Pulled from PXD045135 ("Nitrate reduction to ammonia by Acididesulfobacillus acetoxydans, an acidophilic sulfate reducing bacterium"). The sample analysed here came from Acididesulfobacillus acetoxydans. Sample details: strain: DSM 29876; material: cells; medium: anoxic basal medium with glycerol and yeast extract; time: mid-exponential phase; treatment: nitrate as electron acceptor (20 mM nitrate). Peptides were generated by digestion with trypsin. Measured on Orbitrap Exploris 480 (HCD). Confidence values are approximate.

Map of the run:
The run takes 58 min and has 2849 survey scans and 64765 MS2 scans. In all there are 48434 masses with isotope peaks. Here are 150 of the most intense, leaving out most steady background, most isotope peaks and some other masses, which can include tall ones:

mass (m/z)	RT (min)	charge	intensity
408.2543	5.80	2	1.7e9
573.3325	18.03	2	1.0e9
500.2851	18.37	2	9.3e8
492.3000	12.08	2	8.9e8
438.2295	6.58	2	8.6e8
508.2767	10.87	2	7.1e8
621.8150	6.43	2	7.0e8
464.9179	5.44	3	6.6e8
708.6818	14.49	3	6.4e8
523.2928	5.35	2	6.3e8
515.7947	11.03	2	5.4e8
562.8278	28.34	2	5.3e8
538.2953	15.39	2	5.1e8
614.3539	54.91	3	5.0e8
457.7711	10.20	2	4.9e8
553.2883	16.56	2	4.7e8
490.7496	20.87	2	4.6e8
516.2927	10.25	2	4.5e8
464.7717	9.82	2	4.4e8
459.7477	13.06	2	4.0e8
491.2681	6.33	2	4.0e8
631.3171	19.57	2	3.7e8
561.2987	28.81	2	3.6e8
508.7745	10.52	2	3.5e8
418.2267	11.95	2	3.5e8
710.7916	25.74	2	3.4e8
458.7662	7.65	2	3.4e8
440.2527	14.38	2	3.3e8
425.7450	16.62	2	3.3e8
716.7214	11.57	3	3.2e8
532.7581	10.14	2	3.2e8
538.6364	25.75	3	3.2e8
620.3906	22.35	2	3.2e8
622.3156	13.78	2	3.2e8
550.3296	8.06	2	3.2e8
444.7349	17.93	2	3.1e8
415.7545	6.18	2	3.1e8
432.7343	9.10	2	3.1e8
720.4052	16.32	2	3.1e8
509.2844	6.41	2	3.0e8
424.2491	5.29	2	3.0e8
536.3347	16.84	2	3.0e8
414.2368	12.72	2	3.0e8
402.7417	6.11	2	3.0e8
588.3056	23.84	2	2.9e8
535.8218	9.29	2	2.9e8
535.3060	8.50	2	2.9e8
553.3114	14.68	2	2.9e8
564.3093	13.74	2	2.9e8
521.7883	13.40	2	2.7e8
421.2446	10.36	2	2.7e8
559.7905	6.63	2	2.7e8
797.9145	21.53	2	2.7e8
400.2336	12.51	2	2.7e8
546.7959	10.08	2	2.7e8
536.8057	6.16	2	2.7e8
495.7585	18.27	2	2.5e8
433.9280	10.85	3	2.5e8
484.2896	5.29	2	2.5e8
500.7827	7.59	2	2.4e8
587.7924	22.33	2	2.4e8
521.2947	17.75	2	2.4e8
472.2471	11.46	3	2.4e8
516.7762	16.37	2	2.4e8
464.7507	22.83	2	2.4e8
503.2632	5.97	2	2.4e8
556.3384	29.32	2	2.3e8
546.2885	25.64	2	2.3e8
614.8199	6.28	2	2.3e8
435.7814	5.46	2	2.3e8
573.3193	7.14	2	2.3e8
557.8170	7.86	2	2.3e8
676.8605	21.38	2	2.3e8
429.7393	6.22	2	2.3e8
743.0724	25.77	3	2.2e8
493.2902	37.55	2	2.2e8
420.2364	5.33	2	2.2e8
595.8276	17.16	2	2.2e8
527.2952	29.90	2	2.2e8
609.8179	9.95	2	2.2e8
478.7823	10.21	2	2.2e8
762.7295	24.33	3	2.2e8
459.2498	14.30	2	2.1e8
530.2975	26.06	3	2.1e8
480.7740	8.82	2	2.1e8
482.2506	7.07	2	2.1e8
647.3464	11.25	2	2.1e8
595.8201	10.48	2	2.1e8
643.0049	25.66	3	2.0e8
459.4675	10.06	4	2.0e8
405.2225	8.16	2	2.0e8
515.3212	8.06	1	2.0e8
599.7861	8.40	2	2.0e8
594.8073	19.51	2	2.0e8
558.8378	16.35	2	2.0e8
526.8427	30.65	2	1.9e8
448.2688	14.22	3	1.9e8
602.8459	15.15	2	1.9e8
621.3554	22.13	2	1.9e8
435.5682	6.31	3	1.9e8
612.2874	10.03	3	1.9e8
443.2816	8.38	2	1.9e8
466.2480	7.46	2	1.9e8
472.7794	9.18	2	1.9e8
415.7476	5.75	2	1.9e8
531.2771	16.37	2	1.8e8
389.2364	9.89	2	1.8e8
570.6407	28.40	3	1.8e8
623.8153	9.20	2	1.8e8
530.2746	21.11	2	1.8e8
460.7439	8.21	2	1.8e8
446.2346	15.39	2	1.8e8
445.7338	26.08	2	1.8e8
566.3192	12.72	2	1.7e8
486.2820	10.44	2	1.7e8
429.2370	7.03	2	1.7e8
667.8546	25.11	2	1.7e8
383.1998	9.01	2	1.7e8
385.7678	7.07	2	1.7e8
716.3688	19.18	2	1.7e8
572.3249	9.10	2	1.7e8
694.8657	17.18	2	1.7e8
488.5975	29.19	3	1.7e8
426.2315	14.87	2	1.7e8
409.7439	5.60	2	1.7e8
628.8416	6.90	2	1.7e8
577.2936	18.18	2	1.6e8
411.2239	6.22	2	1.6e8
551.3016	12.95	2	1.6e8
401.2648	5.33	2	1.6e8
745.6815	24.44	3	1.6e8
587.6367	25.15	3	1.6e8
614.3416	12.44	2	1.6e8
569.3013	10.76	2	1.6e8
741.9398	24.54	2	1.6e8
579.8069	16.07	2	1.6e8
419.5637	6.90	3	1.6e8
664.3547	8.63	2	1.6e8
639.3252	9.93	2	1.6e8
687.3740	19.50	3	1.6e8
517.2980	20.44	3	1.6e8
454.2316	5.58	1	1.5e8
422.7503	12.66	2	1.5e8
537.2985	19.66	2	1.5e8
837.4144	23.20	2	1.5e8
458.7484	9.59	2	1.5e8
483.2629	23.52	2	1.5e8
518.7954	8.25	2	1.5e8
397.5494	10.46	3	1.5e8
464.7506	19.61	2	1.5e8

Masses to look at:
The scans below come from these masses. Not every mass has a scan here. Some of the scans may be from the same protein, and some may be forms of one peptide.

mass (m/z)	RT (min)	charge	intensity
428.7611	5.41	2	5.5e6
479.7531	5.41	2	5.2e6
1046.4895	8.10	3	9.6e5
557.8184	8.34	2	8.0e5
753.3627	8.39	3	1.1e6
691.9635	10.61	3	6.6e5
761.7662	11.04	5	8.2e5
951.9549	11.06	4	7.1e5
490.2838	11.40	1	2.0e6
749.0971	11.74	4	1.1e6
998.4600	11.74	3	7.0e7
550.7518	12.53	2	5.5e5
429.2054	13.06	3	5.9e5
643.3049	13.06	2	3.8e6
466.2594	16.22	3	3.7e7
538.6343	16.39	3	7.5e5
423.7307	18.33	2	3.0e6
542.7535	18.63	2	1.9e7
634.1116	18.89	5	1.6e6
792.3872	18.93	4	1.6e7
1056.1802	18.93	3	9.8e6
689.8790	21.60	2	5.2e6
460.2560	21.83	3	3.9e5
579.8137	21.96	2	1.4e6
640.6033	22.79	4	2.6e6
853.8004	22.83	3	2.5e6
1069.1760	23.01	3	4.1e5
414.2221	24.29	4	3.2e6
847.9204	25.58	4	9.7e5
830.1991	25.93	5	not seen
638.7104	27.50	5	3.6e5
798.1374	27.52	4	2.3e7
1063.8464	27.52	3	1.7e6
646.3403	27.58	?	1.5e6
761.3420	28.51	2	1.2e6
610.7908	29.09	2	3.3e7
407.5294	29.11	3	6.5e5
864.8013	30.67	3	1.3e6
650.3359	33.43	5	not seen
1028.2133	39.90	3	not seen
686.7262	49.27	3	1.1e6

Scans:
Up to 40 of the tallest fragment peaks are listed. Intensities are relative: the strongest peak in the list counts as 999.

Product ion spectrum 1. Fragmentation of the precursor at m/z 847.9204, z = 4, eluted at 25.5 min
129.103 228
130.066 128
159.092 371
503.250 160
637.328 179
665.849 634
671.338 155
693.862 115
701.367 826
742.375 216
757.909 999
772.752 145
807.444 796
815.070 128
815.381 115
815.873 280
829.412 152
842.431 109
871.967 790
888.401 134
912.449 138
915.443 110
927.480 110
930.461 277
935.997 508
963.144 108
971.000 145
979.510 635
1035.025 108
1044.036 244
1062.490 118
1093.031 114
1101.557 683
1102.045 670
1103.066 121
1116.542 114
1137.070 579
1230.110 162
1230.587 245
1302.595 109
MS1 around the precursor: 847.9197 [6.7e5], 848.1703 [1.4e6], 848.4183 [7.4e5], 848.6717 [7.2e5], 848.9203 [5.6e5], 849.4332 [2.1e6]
First choice: AKESSPAASTWADESQEVLAGTGERELGGNGRK
Match confidence: 0.99
Runners-up: nothing close
Marked peaks: y1-H2O+ 129.103 | imm W 159.092 | b5+ 503.250 | y13++ 665.849 | b7+ 671.338 | y14++ 701.367 | b8+ 742.375 | y15++ 757.909 | y16++ 807.444 | b9+ 829.412 | y17++ 871.967 | b17++ 888.401 | b10-H2O+ 912.449 | y18-NH3++ 927.480 | b10+ 930.461 | y18++ 935.997 | y19-NH3++ 971.000 | y19++ 979.510 | y20-H2O++ 1035.025 | y20++ 1044.036 | y21-NH3++ 1093.031 | y21++ 1101.557 | b11+ 1116.542 | y22++ 1137.070 | y23++ 1230.110 | b13+ 1302.595

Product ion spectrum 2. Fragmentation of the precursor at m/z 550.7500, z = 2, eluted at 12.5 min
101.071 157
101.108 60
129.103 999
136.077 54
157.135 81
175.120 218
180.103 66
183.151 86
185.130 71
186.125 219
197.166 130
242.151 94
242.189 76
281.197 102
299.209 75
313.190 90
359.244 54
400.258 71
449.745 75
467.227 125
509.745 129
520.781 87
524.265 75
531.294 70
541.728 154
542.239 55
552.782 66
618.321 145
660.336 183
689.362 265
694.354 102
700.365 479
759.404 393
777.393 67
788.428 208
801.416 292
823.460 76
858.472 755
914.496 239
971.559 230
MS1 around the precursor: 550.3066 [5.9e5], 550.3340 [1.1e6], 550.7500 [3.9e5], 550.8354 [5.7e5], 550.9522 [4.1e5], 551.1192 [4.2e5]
First choice: QMM[Oxidation]NIYER
Match confidence: 0.80
Runners-up: QM[Oxidation]MNIYER [0.05]
The fragments leave the site open.
Marked peaks (top candidate): a1+ 101.071 | imm Y 136.077 | y1+ 175.120 | y3+ 467.227 | p-NH3++ 542.239 | y5+ 694.354 | y6-CH4SO+ 777.393

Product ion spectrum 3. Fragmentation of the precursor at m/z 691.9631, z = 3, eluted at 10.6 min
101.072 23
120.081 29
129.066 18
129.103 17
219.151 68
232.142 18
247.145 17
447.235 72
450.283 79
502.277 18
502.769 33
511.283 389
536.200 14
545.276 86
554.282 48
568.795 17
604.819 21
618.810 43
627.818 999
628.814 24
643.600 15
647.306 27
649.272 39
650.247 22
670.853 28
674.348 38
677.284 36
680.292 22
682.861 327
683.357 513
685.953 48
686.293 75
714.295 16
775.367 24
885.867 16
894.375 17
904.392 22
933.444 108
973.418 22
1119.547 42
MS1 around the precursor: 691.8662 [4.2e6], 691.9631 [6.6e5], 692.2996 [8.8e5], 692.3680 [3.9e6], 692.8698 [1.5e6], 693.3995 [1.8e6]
First choice: GAGTSAEETTQVEQGTGAEGR and a calcium ion in place of two protons (+37.947 Da), position not fixed by the fragments
Match confidence: 0.40
Runners-up: something unlisted [0.60]
Marked peaks: a2+ 101.072 | b2+ 129.066 | y2+ 232.142 | y7+ 647.306 | y19+++ 649.272 | y13-H2O++ 677.284 | p-H2O+++ 685.953 | y13++ 686.293 | y8+ 775.367 | y17-NH3++ 885.867 | y17++ 894.375 | y19++ 973.418

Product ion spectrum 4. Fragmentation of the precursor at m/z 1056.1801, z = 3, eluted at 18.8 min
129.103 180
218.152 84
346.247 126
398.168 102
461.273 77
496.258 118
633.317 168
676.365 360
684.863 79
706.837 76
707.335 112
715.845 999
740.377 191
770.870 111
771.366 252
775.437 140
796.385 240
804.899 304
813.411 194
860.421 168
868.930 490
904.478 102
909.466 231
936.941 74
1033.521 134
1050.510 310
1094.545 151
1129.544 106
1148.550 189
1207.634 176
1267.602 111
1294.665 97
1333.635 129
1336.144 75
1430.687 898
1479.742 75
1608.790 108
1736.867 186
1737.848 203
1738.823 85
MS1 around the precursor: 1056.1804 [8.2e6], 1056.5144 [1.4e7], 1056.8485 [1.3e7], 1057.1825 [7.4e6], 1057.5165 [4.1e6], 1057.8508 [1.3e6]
First choice: YGKFHYLGQLSGQEQPGQDEEVSQDKAK
Match confidence: 0.99
Runners-up: nothing close
Marked peaks: y1-H2O+ 129.103 | y2+ 218.152 | y3+ 346.247 | int(PGQD) 398.168 | y4+ 461.273 | b4+ 496.258 | b5+ 633.317 | y6+ 676.365 | y13-H2O++ 706.837 | y13-NH3++ 707.335 | y13++ 715.845 | b13++ 740.377 | y14-H2O++ 770.870 | y14-NH3++ 771.366 | y7+ 775.437 | b6+ 796.385 | b14++ 804.899 | b15-NH3++ 860.421 | b15++ 868.930 | y8+ 904.478 | b7+ 909.466 | y17++ 936.941 | y9+ 1033.521 | p-NH3+++ 1050.510 | b9+ 1094.545 | y21++ 1129.544 | y10+ 1148.550 | b10+ 1207.634 | y23++ 1267.602 | b11+ 1294.665 | y12+ 1333.635 | y24++ 1336.144 | y13+ 1430.687 | b13+ 1479.742 | b14+ 1608.790 | b15+ 1736.867

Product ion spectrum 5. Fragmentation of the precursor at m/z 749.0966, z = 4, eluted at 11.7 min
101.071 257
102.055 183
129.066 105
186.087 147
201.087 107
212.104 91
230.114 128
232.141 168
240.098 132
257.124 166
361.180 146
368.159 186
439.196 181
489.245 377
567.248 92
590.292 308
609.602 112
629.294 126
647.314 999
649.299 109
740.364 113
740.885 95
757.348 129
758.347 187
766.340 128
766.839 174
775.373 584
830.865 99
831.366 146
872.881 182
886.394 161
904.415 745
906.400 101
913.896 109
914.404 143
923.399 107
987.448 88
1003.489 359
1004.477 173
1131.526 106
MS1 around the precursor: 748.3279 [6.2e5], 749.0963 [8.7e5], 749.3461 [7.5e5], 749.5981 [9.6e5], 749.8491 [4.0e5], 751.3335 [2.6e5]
First choice: EAGQAQMNKGAGTSAEETTQVEQGTGAEGR
Match confidence: 0.90
Runners-up: nothing close
Marked peaks: imm Q 101.071 | a1+ 102.055 | int(AG) 129.066 | int(GQ) 186.087 | b2+ 201.087 | a3+ 230.114 | y2+ 232.141 | b3-H2O+ 240.098 | int(AGQ) 257.124 | y3+ 361.180 | b4-H2O+ 368.159 | b5-H2O+ 439.196 | y5+ 489.245 | b6-H2O+ 567.248 | y6+ 590.292 | y7-H2O+ 629.294 | y7+ 647.314 | y8-H2O+ 757.348 | y8-NH3+ 758.347 | b16++ 766.340 | b16++ isotope 766.839 | y8+ 775.373 | b17++ 830.865 | b17++ isotope 831.366 | b18-NH3++ 872.881 | y9-H2O+ 886.394 | y9+ 904.415 | b19-NH3++ 923.399 | b20-NH3++ 987.448 | y10+ 1003.489 | y11+ 1131.526

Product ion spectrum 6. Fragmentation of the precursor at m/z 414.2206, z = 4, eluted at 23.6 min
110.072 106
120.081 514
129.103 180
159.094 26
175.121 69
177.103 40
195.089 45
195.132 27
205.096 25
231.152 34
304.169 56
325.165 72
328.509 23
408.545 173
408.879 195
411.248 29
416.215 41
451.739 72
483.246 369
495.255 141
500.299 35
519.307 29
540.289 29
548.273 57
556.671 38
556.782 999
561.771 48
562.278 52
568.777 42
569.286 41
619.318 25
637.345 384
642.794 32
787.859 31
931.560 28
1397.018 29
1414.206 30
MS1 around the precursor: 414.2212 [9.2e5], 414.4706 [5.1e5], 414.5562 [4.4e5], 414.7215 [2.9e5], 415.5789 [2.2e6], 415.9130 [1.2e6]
First choice: VGFLTFSAGHPEVHR
Match confidence: 0.99
Runners-up: nothing close
Marked peaks: imm H 110.072 | imm F 120.081 | a2+ 129.103 | y1+ 175.121 | int(GH) 195.089 | b3+ 304.169 | y3+ 411.248 | y7++ 416.215 | y8++ 451.739 | y9++ 495.255 | b5-H2O+ 500.299 | y4+ 540.289 | y10++ 568.777 | y11++ 619.318 | y5+ 637.345

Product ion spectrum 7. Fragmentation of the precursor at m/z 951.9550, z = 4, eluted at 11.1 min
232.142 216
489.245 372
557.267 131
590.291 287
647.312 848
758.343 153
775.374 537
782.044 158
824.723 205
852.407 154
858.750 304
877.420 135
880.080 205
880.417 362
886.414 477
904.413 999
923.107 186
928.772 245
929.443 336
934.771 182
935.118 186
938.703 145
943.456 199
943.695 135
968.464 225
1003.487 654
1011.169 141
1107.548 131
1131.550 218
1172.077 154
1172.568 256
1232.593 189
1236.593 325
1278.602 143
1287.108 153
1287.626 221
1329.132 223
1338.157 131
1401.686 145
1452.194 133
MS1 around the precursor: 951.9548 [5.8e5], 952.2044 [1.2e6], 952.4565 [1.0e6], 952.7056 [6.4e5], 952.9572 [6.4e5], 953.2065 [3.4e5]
Compared with scan 5, this peptide measures about 811.43 Da heavier. Shared peaks include scan 5's y2+, y5+, y6+, y7+, y8+, y9+, y10+ and y11+. Moved by the same mass, divided by the ion's charge: that scan's b16++ to 1172.077 (b24++ here), b17++ to 1236.593 (b25++ here).
First choice: ELGGNGRKEAGQAQMNKGAGTSAEETTQVEQGTGAEGR
Match confidence: 0.90
Runners-up: nothing close
Marked peaks: y2+ 232.142 | y5+ 489.245 | y11-H2O++ 557.267 | y6+ 590.291 | y7+ 647.312 | y8-NH3+ 758.343 | y8+ 775.374 | b25+++ 824.723 | y9-H2O+ 886.414 | y9+ 904.413 | b28+++ 934.771 | y10+ 1003.487 | b23++ 1107.548 | y11+ 1131.550 | b24++ 1172.077 | y12+ 1232.593 | b25++ 1236.593 | b26-NH3++ 1278.602 | b26++ 1287.108 | b27-NH3++ 1329.132 | b28++ 1401.686

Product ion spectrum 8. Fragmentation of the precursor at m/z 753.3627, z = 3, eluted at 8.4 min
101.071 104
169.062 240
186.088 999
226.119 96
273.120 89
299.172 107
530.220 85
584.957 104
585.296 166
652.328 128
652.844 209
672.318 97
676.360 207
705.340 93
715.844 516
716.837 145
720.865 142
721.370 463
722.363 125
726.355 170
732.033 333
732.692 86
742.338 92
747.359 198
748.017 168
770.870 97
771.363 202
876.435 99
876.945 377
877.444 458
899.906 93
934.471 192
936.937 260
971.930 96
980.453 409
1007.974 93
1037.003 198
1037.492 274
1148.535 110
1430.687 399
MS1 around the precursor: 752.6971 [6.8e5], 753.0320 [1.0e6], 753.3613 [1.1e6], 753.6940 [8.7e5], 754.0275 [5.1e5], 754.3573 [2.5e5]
Compared with scan 4, the neutral mass is about 908.45 Da lighter. The peaks in common include scan 4's y6+, y10+, y13+, y13++ and y17++. Moved by the same mass: that scan's b9+ to 186.088 (b2+ here).
First choice: GQLSGQEQPGQDEEVSQDKAK
Match confidence: 0.90
Runners-up: nothing close
Marked peaks: imm Q 101.071 | b2-NH3+ 169.062 | b2+ 186.088 | int(QP) 226.119 | int(SGQ) 273.120 | b3+ 299.172 | y6+ 676.360 | y13++ 715.844 | p-H2O+++ 747.359 | y14-H2O++ 770.870 | y14-NH3++ 771.363 | y16-NH3++ 899.906 | y17++ 936.937 | y18-NH3++ 971.930 | y18++ 980.453 | y19++ 1037.003 | y10+ 1148.535 | y13+ 1430.687

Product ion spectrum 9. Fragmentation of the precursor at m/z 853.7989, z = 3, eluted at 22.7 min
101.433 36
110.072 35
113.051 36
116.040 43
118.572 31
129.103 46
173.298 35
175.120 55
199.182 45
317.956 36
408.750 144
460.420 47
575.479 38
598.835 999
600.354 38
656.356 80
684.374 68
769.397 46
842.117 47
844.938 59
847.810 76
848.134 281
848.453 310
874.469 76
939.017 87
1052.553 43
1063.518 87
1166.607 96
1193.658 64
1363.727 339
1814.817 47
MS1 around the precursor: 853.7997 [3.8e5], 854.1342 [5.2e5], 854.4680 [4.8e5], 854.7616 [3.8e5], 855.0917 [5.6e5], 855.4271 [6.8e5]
First choice: ARDLVEKPLPEDAPPDRLAIMGR
Match confidence: 0.90
Runners-up: nothing close
Marked peaks: y1+ 175.120 | y7++ 408.750 | y11++ 598.835 | y12++ 656.356 | b6+ 684.374 | y14++ 769.397 | p-NH3+++ 848.134 | y16++ 874.469 | y19++ 1052.553 | y21++ 1166.607 | b12+ 1363.727

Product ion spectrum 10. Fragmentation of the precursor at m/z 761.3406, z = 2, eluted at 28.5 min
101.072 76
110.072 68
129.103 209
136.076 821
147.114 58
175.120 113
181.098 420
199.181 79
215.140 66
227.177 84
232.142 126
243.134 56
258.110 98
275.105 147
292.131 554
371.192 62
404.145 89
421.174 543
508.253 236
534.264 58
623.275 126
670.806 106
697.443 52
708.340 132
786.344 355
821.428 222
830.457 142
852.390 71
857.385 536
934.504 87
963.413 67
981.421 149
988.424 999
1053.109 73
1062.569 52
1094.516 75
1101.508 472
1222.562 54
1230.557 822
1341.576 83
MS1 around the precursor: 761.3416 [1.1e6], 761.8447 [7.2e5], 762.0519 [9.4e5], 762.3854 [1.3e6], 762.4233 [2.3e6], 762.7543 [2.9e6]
First choice: YQEIMAYDFEGR
Match confidence: 0.99
Runners-up: nothing close
Marked peaks: imm Q 101.072 | imm Y 136.076 | y1+ 175.120 | int(EI-CO) 215.140 | y2+ 232.142 | int(EI) 243.134 | int(QE) 258.110 | b2-NH3+ 275.105 | b2+ 292.131 | int(QEI) 371.192 | b3-NH3+ 404.145 | b3+ 421.174 | y4+ 508.253 | b4+ 534.264 | y5+ 623.275 | y11-H2O++ 670.806 | y6+ 786.344 | y7+ 857.385 | y8+ 988.424 | y9+ 1101.508 | y10+ 1230.557 | y11-NH3+ 1341.576

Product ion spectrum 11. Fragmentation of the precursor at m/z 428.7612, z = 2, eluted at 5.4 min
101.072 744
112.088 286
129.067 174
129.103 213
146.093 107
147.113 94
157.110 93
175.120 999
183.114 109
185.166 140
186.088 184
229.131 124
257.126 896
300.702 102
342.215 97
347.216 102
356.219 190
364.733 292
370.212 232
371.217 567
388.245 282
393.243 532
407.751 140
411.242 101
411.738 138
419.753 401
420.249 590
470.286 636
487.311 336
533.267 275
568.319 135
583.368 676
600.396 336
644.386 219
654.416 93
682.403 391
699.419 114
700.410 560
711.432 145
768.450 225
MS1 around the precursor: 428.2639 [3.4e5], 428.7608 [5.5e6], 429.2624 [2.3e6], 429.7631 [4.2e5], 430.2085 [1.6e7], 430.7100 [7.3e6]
First choice: AGQLVGRR
Match confidence: 0.99
Runners-up: nothing close
Marked peaks: a2+ 101.072 | imm R-NH3 112.088 | b2+ 129.067 | y1-H2O+ 157.110 | y1+ 175.120 | int(GQ) 186.088 | a3+ 229.131 | b3+ 257.126 | y5++ 300.702 | a4+ 342.215 | y6-NH3++ 356.219 | y6++ 364.733 | b4+ 370.212 | y3-NH3+ 371.217 | y3+ 388.245 | y7++ 393.243 | p-H2O++ 419.753 | p-NH3++ 420.249 | y4-NH3+ 470.286 | y4+ 487.311 | y5-NH3+ 583.368 | y5+ 600.396 | b7+ 682.403 | y6-NH3+ 711.432 | y7-NH3+ 768.450

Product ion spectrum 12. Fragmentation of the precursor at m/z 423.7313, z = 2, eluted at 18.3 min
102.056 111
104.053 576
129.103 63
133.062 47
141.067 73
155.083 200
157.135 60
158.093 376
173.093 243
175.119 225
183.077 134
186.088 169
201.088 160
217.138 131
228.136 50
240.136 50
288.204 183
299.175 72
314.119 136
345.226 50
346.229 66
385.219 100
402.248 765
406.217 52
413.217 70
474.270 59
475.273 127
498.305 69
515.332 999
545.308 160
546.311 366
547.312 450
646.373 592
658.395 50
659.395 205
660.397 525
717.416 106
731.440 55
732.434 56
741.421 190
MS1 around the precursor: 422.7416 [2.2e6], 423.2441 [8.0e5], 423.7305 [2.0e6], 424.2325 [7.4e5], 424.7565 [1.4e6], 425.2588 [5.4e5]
First choice: EAMLNLR
Match confidence: 0.99
Runners-up: nothing close
Marked peaks: a1+ 102.056 | imm M 104.053 | y1-NH3+ 158.093 | a2+ 173.093 | y1+ 175.119 | b2-H2O+ 183.077 | b2+ 201.088 | int(LN) 228.136 | y2+ 288.204 | b3-H2O+ 314.119 | y3-NH3+ 385.219 | y3+ 402.248 | y4-NH3+ 498.305 | y4+ 515.332 | y5+ 646.373 | y6+ 717.416

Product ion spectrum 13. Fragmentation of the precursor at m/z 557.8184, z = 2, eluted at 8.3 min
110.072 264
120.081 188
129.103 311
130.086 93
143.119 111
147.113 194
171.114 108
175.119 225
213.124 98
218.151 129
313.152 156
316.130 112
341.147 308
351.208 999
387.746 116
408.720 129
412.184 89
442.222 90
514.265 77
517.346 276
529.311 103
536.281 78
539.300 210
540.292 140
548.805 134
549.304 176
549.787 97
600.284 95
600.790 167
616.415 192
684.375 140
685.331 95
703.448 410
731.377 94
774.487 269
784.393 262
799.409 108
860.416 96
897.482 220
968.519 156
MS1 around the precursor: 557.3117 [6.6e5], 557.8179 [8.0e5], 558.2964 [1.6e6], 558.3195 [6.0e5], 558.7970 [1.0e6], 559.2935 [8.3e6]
First choice: DVERGQVLAK
Match confidence: 0.80
Runners-up: something unlisted [0.20]
Marked peaks: y1-H2O+ 129.103 | y1-NH3+ 130.086 | y1+ 147.113 | y2+ 218.151 | p-H2O++ 548.805 | p-NH3++ 549.304 | b6+ 685.331 | b7+ 784.393 | b8+ 897.482 | b9+ 968.519

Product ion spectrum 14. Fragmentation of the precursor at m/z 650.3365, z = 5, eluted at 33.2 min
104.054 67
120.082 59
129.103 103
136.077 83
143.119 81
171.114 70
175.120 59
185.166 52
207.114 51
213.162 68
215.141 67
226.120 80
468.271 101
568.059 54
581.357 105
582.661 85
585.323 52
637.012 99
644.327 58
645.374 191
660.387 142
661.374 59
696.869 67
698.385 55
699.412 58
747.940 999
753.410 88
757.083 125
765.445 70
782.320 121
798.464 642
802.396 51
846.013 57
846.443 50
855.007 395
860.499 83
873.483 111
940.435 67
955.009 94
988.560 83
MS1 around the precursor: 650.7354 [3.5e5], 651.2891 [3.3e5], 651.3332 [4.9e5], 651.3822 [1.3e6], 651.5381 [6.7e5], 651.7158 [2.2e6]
First choice: AQMHQGEPFELAYSEIQRETGAASVTLKR
Match confidence: 0.60
Runners-up: something unlisted [0.40]
Marked peaks: imm M 104.054 | imm F 120.082 | imm Y 136.077 | y1+ 175.120 | y16+++ 582.661 | y17+++ 637.012 | y19+++ 698.385 | y14++ 765.445 | b7+ 782.320 | y16++ 873.483 | y17++ 955.009

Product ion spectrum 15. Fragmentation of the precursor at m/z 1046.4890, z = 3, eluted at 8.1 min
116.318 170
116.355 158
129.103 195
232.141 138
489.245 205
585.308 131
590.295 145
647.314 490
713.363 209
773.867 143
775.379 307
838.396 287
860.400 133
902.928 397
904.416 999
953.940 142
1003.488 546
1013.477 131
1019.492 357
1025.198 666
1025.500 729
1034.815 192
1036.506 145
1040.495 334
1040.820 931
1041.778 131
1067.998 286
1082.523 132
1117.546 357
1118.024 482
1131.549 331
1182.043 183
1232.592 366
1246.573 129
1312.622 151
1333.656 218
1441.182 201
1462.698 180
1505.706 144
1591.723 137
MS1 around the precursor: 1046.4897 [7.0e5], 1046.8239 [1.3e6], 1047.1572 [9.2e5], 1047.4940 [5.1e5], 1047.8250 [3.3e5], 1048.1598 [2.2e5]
Against scan 5, the neutral mass is about 144.09 Da heavier. Recurring here: scan 5's y2+, y5+, y6+, y7+, y8+, y9+, y10+ and y11+. Shifted by that mass, divided by the ion's charge: scan 5's b16++ to 838.396 (b17++ here), b17++ to 902.928 (b18++ here).
First choice: KEAGQAQM[Oxidation]NKGAGTSAEETTQVEQGTGAEGR
Match confidence: 0.99
Runners-up: nothing close
Marked peaks: y2+ 232.141 | y5+ 489.245 | b6+ 585.308 | y6+ 590.295 | y7+ 647.314 | b7+ 713.363 | b16++ 773.867 | y8+ 775.379 | b17++ 838.396 | b8+ 860.400 | b18++ 902.928 | y9+ 904.416 | y10+ 1003.488 | p-H2O+++ 1040.495 | p-NH3+++ 1040.820 | b21++ 1067.998 | y22++ 1082.523 | b22++ 1117.546 | y11+ 1131.549 | b23++ 1182.043 | y12+ 1232.592 | y26++ 1312.622 | y13+ 1333.656 | y14+ 1462.698 | y15+ 1591.723

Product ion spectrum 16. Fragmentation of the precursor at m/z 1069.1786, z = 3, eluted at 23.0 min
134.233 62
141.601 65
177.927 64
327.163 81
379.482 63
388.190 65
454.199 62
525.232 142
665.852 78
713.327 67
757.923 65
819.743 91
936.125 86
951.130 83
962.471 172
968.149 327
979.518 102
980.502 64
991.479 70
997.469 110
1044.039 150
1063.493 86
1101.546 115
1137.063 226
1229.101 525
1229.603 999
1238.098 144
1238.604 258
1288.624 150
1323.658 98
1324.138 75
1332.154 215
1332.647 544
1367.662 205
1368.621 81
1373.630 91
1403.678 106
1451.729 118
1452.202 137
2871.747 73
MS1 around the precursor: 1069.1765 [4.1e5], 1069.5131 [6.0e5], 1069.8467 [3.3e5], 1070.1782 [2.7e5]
First choice: ESSPAASTW[Oxidation]ADESQEVLAGTGERELGGNGRK
Match confidence: 0.40
Runners-up: something unlisted [0.60]
Marked peaks: b5-H2O+ 454.199 | b6-H2O+ 525.232 | y13++ 665.852 | b8-H2O+ 713.327 | y15++ 757.923 | y19++ 979.518 | y20++ 1044.039 | p-NH3+++ 1063.493 | y21++ 1101.546 | y22++ 1137.063 | y23-H2O++ 1229.101 | y23-NH3++ 1229.603 | y23++ 1238.098 | y23++ isotope 1238.604 | y24++ 1288.624 | y25++ 1332.154 | y25++ isotope 1332.647 | y26++ 1367.662 | y28++ 1451.729

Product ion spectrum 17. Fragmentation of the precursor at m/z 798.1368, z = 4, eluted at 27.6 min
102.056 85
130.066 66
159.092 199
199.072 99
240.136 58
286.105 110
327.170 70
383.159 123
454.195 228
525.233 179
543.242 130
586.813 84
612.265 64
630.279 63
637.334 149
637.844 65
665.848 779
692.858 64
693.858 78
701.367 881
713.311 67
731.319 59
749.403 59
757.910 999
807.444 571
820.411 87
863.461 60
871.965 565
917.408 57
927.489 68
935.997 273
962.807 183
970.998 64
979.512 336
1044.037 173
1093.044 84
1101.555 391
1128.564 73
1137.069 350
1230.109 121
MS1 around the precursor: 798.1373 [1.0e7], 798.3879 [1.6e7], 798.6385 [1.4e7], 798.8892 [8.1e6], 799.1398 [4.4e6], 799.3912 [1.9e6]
Against scan 1, the neutral mass is about 199.13 Da lighter. Shared peaks include that scan's y16++, y17++, y18++, y19++, y20++, y21++, y22++ and y23++. Shifted by that mass: that scan's b8+ to 543.242 (b6+ here), b9+ to 630.279 (b7+ here), b10+ to 731.319 (b8+ here), b11+ to 917.408 (b9+ here).
First choice: ESSPAASTWADESQEVLAGTGERELGGNGRK
Match confidence: 0.99
Runners-up: nothing close
Marked peaks: a1+ 102.056 | imm W 159.092 | b2-H2O+ 199.072 | int(PAA) 240.136 | b3-H2O+ 286.105 | int(SPAA) 327.170 | b4-H2O+ 383.159 | b5-H2O+ 454.195 | b6-H2O+ 525.233 | b6+ 543.242 | y11++ 586.813 | b7-H2O+ 612.265 | b7+ 630.279 | y12++ 637.334 | y13++ 665.848 | y14-NH3++ 692.858 | y14++ 701.367 | b8-H2O+ 713.311 | b8+ 731.319 | y15-NH3++ 749.403 | y15++ 757.910 | y16++ 807.444 | y23+++ 820.411 | y17-NH3++ 863.461 | y17++ 871.965 | b9+ 917.408 | y18-NH3++ 927.489 | y18++ 935.997 | y28+++ 962.807 | y19-NH3++ 970.998 | y19++ 979.512 | y20++ 1044.037 | y21-NH3++ 1093.044 | y21++ 1101.555 | y22-NH3++ 1128.564 | y22++ 1137.069 | y23++ 1230.109

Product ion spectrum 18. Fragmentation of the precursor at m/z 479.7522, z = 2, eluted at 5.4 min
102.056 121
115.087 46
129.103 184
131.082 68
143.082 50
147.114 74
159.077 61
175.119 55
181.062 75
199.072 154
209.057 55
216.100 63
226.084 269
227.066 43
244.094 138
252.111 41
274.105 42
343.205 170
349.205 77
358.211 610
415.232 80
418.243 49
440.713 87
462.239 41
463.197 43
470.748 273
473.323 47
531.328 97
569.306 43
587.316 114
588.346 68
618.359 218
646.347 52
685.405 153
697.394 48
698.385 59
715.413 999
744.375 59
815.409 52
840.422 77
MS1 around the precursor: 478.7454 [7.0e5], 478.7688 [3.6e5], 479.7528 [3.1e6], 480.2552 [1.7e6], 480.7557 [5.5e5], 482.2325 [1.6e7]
First choice: ENPSLRDK
Match confidence: 0.99
Runners-up: nothing close
Marked peaks: a1+ 102.056 | y1-H2O+ 129.103 | y1+ 147.114 | a2+ 216.100 | b2-H2O+ 226.084 | b2-NH3+ 227.066 | b2+ 244.094 | y6-H2O++ 349.205 | y6++ 358.211 | y7++ 415.232 | y3+ 418.243 | p-H2O++ 470.748 | y4+ 531.328 | int(PSLRD) 569.306 | y5+ 618.359 | y6-NH3+ 698.385 | y6+ 715.413

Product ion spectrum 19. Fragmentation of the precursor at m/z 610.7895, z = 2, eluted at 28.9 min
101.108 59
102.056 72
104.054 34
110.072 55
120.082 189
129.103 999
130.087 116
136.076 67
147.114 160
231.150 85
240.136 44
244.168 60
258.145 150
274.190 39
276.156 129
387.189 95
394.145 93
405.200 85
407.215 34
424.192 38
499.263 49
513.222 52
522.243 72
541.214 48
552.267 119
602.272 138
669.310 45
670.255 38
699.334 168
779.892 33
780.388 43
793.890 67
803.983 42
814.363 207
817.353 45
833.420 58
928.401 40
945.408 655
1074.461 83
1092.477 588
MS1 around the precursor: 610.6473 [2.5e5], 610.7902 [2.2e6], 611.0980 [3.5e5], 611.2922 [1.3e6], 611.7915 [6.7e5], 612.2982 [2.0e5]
First choice: KFMDFFEEK
Match confidence: 0.99
Runners-up: nothing close
Marked peaks: a1+ 101.108 | imm E 102.056 | imm M 104.054 | imm F 120.082 | y1-H2O+ 129.103 | y1-NH3+ 130.087 | y1+ 147.114 | y2-H2O+ 258.145 | y2+ 276.156 | y3-H2O+ 387.189 | int(FMD) 394.145 | y3+ 405.200 | b3+ 407.215 | int(FFE) 424.192 | b4+ 522.243 | int(FMDF) 541.214 | y4+ 552.267 | p-NH3++ 602.272 | b5+ 669.310 | y5+ 699.334 | y6+ 814.363 | b7-NH3+ 928.401 | b7+ 945.408 | b8+ 1074.461 | y8+ 1092.477

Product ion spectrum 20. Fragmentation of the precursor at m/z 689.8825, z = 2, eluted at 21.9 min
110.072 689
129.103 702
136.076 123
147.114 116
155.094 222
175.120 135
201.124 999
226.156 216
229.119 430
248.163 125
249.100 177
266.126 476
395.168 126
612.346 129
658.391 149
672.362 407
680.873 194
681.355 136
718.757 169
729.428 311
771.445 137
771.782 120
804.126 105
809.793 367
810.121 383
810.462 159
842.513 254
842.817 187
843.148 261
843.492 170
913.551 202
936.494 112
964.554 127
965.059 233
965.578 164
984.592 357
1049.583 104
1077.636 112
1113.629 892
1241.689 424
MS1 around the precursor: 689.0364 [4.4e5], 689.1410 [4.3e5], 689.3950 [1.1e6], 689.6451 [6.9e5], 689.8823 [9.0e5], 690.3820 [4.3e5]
First choice: HQEAAIALLQER
Match confidence: 0.99
Runners-up: nothing close
Marked peaks: imm H 110.072 | y1+ 175.120 | b2-NH3+ 249.100 | b2+ 266.126 | b3+ 395.168 | y11-H2O++ 612.346 | y5+ 658.391 | p-H2O++ 680.873 | y6+ 729.428 | y7+ 842.513 | y8+ 913.551 | y9+ 984.592 | y10+ 1113.629 | y11+ 1241.689

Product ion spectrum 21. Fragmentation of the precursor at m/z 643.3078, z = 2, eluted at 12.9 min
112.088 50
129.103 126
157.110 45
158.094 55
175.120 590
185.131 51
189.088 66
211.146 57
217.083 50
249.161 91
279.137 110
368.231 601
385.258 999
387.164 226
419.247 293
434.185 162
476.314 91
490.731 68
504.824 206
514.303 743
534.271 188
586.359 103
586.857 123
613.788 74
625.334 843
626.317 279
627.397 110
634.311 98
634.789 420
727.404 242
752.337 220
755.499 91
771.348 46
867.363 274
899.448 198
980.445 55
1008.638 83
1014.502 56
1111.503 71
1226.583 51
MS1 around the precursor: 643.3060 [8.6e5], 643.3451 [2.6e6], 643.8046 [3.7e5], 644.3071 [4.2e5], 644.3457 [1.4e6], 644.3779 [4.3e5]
First choice: RDDLHDDLMR
Match confidence: 0.99
Runners-up: nothing close
Marked peaks: imm R-NH3 112.088 | y1-H2O+ 157.110 | y1-NH3+ 158.094 | y1+ 175.120 | b3+ 387.164 | y3+ 419.247 | b7++ 434.185 | b8++ 490.731 | y4+ 534.271 | p-NH3++ 634.789 | b6+ 752.337 | b7+ 867.363 | y7+ 899.448 | b8+ 980.445 | b9+ 1111.503

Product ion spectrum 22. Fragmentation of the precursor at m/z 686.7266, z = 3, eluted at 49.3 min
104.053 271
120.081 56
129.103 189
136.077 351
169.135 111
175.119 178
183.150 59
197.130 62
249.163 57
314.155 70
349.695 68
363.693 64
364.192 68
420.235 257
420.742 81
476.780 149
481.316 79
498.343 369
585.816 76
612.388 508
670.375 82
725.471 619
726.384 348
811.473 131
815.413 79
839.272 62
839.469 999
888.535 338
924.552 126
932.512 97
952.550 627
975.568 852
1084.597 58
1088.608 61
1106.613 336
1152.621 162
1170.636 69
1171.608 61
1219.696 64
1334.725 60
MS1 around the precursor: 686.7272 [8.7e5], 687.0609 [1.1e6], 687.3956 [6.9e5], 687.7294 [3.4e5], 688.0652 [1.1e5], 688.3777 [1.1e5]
First choice: ERETPLLLMSYLNPLLR
Match confidence: 0.99
Runners-up: nothing close
Marked peaks: imm M 104.053 | imm Y 136.077 | y1+ 175.119 | b6++ 363.693 | int(SYL) 364.192 | b7++ 420.235 | b8++ 476.780 | y4-NH3+ 481.316 | y4+ 498.343 | b10++ 585.816 | y5+ 612.388 | y6+ 725.471 | b6+ 726.384 | a7+ 811.473 | b7+ 839.469 | y7+ 888.535 | a8+ 924.552 | b8+ 952.550 | y8+ 975.568 | y9-H2O+ 1088.608 | y9+ 1106.613 | b10-H2O+ 1152.621 | b10+ 1170.636 | y10+ 1219.696

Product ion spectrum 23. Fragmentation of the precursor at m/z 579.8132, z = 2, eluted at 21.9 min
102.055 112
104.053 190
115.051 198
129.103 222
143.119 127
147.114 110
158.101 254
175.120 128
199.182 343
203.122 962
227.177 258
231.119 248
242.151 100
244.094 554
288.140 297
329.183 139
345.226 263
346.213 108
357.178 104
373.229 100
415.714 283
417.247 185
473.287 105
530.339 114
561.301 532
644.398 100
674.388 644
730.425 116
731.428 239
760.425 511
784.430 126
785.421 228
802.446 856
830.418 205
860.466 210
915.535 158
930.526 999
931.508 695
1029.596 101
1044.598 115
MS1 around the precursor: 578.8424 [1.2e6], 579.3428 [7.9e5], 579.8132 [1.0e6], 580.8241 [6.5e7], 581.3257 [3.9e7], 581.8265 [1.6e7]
First choice: GGEIQLTDGLR
Match confidence: 0.99
Runners-up: nothing close
Marked peaks: imm E 102.055 | b2+ 115.051 | y1+ 175.120 | b3+ 244.094 | y6-NH3++ 329.183 | y3+ 345.226 | b4+ 357.178 | y5+ 561.301 | y6+ 674.388 | y7-H2O+ 784.430 | y7-NH3+ 785.421 | y7+ 802.446 | y8+ 915.535

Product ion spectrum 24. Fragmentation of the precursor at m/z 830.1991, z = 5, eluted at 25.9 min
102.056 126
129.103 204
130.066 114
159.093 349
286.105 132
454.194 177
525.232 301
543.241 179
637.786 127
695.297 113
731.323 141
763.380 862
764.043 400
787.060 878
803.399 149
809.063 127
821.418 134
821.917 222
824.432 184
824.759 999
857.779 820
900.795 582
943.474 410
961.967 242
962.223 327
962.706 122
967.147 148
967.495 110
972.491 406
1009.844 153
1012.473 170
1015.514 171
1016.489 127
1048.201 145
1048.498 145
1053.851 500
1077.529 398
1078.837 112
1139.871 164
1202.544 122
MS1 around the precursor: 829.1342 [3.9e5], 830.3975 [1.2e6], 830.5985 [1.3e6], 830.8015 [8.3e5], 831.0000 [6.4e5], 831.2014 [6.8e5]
First choice: ESSPAASTWADESQEVLAGTGERELGGNGRKEAGQAQMNK
Match confidence: 0.90
Runners-up: nothing close
Marked peaks: a1+ 102.056 | y1-H2O+ 129.103 | imm W 159.093 | b3-H2O+ 286.105 | b5-H2O+ 454.194 | b6-H2O+ 525.232 | b6+ 543.241 | b8+ 731.323 | y22+++ 763.380 | y23+++ 787.060 | y16-NH3++ 821.418 | y16-NH3++ isotope 821.917 | y24+++ 824.759 | y25+++ 857.779 | y26+++ 900.795 | y27+++ 943.474 | y18++ 972.491 | y29+++ 1015.514 | y30+++ 1053.851 | y31+++ 1077.529

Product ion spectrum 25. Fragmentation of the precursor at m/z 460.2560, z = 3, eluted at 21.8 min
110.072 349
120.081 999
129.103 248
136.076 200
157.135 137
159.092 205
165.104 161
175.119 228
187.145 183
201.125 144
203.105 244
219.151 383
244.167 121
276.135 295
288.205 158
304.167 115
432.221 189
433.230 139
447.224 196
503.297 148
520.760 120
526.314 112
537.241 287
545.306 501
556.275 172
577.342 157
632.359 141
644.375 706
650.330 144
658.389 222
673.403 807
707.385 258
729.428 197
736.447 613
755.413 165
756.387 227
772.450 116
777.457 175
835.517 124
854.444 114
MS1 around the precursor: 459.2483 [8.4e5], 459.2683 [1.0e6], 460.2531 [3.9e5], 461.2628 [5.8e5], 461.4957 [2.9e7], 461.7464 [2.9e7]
The same neutral mass as scan 20, in a different charge state and at about the same time. Recurring here: scan 20's y1+, y5+ and y6+.
First choice: HQEAAIALLQER
Match confidence: 0.99
Runners-up: nothing close
Marked peaks: imm H 110.072 | y1+ 175.119 | y2+ 304.167 | y3+ 432.221 | b5+ 537.241 | y4+ 545.306 | b6+ 650.330 | y5+ 658.389 | y6+ 729.428

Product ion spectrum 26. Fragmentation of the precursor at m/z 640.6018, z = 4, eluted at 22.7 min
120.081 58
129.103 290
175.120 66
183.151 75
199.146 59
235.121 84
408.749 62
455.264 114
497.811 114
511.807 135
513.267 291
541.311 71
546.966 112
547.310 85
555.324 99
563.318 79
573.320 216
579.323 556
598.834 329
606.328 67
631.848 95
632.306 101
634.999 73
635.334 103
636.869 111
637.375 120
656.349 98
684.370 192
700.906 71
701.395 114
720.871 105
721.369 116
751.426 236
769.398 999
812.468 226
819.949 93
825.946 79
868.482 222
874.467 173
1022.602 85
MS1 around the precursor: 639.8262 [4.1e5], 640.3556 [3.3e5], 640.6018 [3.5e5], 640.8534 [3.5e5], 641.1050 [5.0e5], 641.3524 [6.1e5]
Same neutral mass as scan 9, at another charge and at about the same time. Recurring here: scan 9's b6+, y1+, y7++, y11++, y12++, y14++ and y16++.
First choice: ARDLVEKPLPEDAPPDRLAIMGR
Match confidence: 0.99
Runners-up: nothing close
Marked peaks: y1+ 175.120 | y7++ 408.749 | b8++ 455.264 | b9++ 511.807 | y14+++ 513.267 | y5+ 547.310 | b5+ 555.324 | y10++ 563.318 | y11++ 598.834 | y12++ 656.349 | b6+ 684.370 | y13++ 720.871 | y13++ isotope 721.369 | y14++ 769.398 | b7+ 812.468 | y15++ 825.946 | y16++ 874.467 | b9+ 1022.602

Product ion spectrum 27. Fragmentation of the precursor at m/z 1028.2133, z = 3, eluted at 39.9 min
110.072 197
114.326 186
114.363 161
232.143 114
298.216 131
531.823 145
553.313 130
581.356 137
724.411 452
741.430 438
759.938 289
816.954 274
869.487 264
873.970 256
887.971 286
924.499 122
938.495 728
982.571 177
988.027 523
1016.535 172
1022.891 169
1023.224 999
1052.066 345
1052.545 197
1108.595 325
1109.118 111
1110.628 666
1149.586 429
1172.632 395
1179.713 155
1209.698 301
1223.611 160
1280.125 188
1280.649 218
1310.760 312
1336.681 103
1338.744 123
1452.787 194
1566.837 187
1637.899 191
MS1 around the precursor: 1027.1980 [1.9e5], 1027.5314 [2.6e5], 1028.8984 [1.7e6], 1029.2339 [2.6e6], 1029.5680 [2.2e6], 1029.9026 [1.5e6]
First choice: AILLLNFPNNPTGYTPGEREAAGIVEAVR
Match confidence: 0.90
Runners-up: nothing close
Marked peaks: b3+ 298.216 | y17++ 887.971 | y18++ 938.495 | b10+ 1110.628 | y22++ 1149.586 | y24++ 1280.125 | y25++ 1336.681 | y13-H2O+ 1338.744
Likely co-fragmented peptide: AIRPDTILLSVMHANNEVGAIQPVAEIGR, 3+, precursor 1028.90. Ions: y2+ 232.143 | b5+ 553.313 | y7+ 741.430 | y8+ 869.487 | y9+ 982.571 | b11+ 1179.713 | y12+ 1209.698 | b12+ 1310.760 | y14+ 1452.787 | y15+ 1566.837

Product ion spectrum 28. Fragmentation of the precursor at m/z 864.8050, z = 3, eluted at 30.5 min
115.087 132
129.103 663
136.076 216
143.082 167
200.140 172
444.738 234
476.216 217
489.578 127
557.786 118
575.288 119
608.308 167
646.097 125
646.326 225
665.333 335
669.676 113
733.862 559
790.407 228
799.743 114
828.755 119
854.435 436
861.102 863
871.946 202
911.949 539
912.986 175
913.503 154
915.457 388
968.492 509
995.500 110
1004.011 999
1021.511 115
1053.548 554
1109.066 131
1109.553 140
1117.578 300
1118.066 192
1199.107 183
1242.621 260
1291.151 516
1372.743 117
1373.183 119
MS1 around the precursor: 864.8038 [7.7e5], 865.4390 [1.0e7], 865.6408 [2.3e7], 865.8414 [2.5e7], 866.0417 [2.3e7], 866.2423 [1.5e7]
First choice: no reliable match

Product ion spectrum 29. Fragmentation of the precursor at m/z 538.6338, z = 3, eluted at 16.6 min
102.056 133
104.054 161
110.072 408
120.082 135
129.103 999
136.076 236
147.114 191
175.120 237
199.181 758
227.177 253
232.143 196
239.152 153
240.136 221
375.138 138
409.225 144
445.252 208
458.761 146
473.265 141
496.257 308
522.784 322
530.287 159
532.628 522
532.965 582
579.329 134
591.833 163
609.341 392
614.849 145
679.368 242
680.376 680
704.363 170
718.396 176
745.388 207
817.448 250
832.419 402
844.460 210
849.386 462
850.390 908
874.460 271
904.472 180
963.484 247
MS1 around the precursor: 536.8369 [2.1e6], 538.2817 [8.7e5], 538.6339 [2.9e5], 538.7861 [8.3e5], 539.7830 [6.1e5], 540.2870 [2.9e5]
First choice: QKEALGLGHAIYSAR
Match confidence: 0.99
Runners-up: nothing close
Marked peaks: imm E 102.056 | imm H 110.072 | b2-H2O++ 120.082 | imm Y 136.076 | y1+ 175.120 | b2-H2O+ 239.152 | b2-NH3+ 240.136 | y7++ 409.225 | b9-H2O++ 458.761 | y4+ 496.257 | y10++ 522.784 | p-H2O+++ 532.628 | p-H2O+++ isotope 532.965 | y11++ 579.329 | y5+ 609.341 | y12++ 614.849 | y13++ 679.368 | y6+ 680.376 | y8+ 874.460

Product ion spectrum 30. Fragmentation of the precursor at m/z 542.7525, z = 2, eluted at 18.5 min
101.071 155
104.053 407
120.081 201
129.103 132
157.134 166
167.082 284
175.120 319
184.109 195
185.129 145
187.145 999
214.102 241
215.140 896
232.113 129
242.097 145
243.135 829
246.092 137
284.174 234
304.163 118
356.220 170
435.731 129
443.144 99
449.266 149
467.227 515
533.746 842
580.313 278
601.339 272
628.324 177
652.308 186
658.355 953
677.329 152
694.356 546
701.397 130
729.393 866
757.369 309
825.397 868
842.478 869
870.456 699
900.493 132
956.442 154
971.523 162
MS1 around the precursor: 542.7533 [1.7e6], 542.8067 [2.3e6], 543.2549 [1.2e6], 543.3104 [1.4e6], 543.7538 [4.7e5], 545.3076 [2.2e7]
First choice: QMMNIYER
Match confidence: 0.99
Runners-up: nothing close
Marked peaks: a1+ 101.071 | imm M 104.053 | y1+ 175.120 | a2+ 232.113 | b2-H2O+ 242.097 | y2+ 304.163 | y3+ 467.227 | p-H2O++ 533.746 | y4+ 580.313 | y5-NH3+ 677.329 | y5+ 694.356 | y6+ 825.397 | y7+ 956.442

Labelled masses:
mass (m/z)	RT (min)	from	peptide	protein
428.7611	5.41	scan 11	AGQLVGRR	trpA
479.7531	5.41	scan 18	ENPSLRDK	Aminotransferase class I and II (A0A8S0Y3K8)
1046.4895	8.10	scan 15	KEAGQAQM[Oxidation]NKGAGTSAEETTQVEQGTGAEGR	Uncharacterized protein (A0A8S0WFQ9)
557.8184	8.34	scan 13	DVERGQVLAK (uncertain)	tuf, if the peptide is right
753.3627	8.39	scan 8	GQLSGQEQPGQDEEVSQDKAK	Uncharacterized protein (A0A8S0WFQ9)
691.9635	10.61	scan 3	GAGTSAEETTQVEQGTGAEGR + a calcium ion in place of two protons (+37.947 Da) (site open) (only a guess)	Uncharacterized protein (A0A8S0WFQ9), if the peptide is right
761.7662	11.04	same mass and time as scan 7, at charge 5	ELGGNGRKEAGQAQMNKGAGTSAEETTQVEQGTGAEGR	Uncharacterized protein (A0A8S0WFQ9)
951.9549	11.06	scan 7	ELGGNGRKEAGQAQMNKGAGTSAEETTQVEQGTGAEGR	Uncharacterized protein (A0A8S0WFQ9)
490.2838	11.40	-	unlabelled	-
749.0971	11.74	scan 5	EAGQAQMNKGAGTSAEETTQVEQGTGAEGR	Uncharacterized protein (A0A8S0WFQ9)
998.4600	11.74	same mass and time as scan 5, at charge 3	EAGQAQMNKGAGTSAEETTQVEQGTGAEGR	Uncharacterized protein (A0A8S0WFQ9)
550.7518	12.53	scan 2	QMM[Oxidation]NIYER (site uncertain)	UTP--glucose-1-phosphate uridylyltransferase (A0A8S0WVJ6)
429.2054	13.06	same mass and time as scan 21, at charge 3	RDDLHDDLMR	UTP--glucose-1-phosphate uridylyltransferase (A0A8S0WVJ6)
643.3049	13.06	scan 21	RDDLHDDLMR	UTP--glucose-1-phosphate uridylyltransferase (A0A8S0WVJ6)
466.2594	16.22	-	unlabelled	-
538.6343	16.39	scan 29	QKEALGLGHAIYSAR	UTP--glucose-1-phosphate uridylyltransferase (A0A8S0WVJ6)
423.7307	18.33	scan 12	EAMLNLR	Antitoxin (A0A8S0W8Y7)
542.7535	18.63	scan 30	QMMNIYER	UTP--glucose-1-phosphate uridylyltransferase (A0A8S0WVJ6)
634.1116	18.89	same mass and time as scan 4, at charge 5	YGKFHYLGQLSGQEQPGQDEEVSQDKAK	Uncharacterized protein (A0A8S0WFQ9)
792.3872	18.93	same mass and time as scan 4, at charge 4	YGKFHYLGQLSGQEQPGQDEEVSQDKAK	Uncharacterized protein (A0A8S0WFQ9)
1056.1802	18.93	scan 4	YGKFHYLGQLSGQEQPGQDEEVSQDKAK	Uncharacterized protein (A0A8S0WFQ9)
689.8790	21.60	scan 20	HQEAAIALLQER	Uncharacterized protein (A0A8S0WFQ9)
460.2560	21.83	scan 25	HQEAAIALLQER	Uncharacterized protein (A0A8S0WFQ9)
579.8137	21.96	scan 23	GGEIQLTDGLR	UTP--glucose-1-phosphate uridylyltransferase (A0A8S0WVJ6)
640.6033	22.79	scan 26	ARDLVEKPLPEDAPPDRLAIMGR	UTP--glucose-1-phosphate uridylyltransferase (A0A8S0WVJ6)
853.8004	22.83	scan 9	ARDLVEKPLPEDAPPDRLAIMGR	UTP--glucose-1-phosphate uridylyltransferase (A0A8S0WVJ6)
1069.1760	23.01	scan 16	ESSPAASTW[Oxidation]ADESQEVLAGTGERELGGNGRK (only a guess)	Uncharacterized protein (A0A8S0WFQ9), if the peptide is right
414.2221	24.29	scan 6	VGFLTFSAGHPEVHR	Aminotransferase class I and II (A0A8S0Y3K8)
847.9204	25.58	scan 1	AKESSPAASTWADESQEVLAGTGERELGGNGRK	Uncharacterized protein (A0A8S0WFQ9)
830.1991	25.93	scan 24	ESSPAASTWADESQEVLAGTGERELGGNGRKEAGQAQMNK	Uncharacterized protein (A0A8S0WFQ9)
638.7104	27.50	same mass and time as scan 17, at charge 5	ESSPAASTWADESQEVLAGTGERELGGNGRK	Uncharacterized protein (A0A8S0WFQ9)
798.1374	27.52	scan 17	ESSPAASTWADESQEVLAGTGERELGGNGRK	Uncharacterized protein (A0A8S0WFQ9)
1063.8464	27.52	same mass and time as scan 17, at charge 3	ESSPAASTWADESQEVLAGTGERELGGNGRK	Uncharacterized protein (A0A8S0WFQ9)
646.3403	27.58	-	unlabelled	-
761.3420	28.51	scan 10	YQEIMAYDFEGR	UTP--glucose-1-phosphate uridylyltransferase (A0A8S0WVJ6)
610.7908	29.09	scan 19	KFMDFFEEK	Uncharacterized protein (A0A8S0WFQ9)
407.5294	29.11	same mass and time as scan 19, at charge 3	KFMDFFEEK	Uncharacterized protein (A0A8S0WFQ9)
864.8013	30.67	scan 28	unlabelled	-
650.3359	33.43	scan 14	AQMHQGEPFELAYSEIQRETGAASVTLKR (uncertain)	Uncharacterized protein (A0A8S0WFQ9), if the peptide is right
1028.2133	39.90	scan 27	AILLLNFPNNPTGYTPGEREAAGIVEAVR	Aminotransferase class I and II (A0A8S0Y3K8)
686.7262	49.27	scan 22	ERETPLLLMSYLNPLLR	trpA

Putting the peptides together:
- Scans 1, 4, 5, 7, 8, 15, 17, 19, 20, 24 and 25: 10 peptides of Uncharacterized protein (DEACI_1926, A0A8S0WFQ9). These scans cover residues 10-18, 68-156 and 201-212 of its 223 residues. Scans 3, 14 and 16 may belong here too.
- Scans 2, 9, 10, 21, 23, 26, 29 and 30: 6 peptides of UTP--glucose-1-phosphate uridylyltransferase (DEACI_0267, A0A8S0WVJ6). These scans cover residues 104-118, 144-151, 185-207, 226-236, 241-252 and 273-282 of its 295 residues.
- Scans 6, 18 and 27: 3 peptides of Aminotransferase class I and II (DEACI_2848, A0A8S0Y3K8). These scans cover residues 145-152, 233-261 and 321-335 of its 474 residues.
- Scans 11 and 22: 2 peptides of Tryptophan synthase alpha chain (trpA, A0A8S0WGP0). These scans cover residues 91-107 and 142-149 of its 279 residues.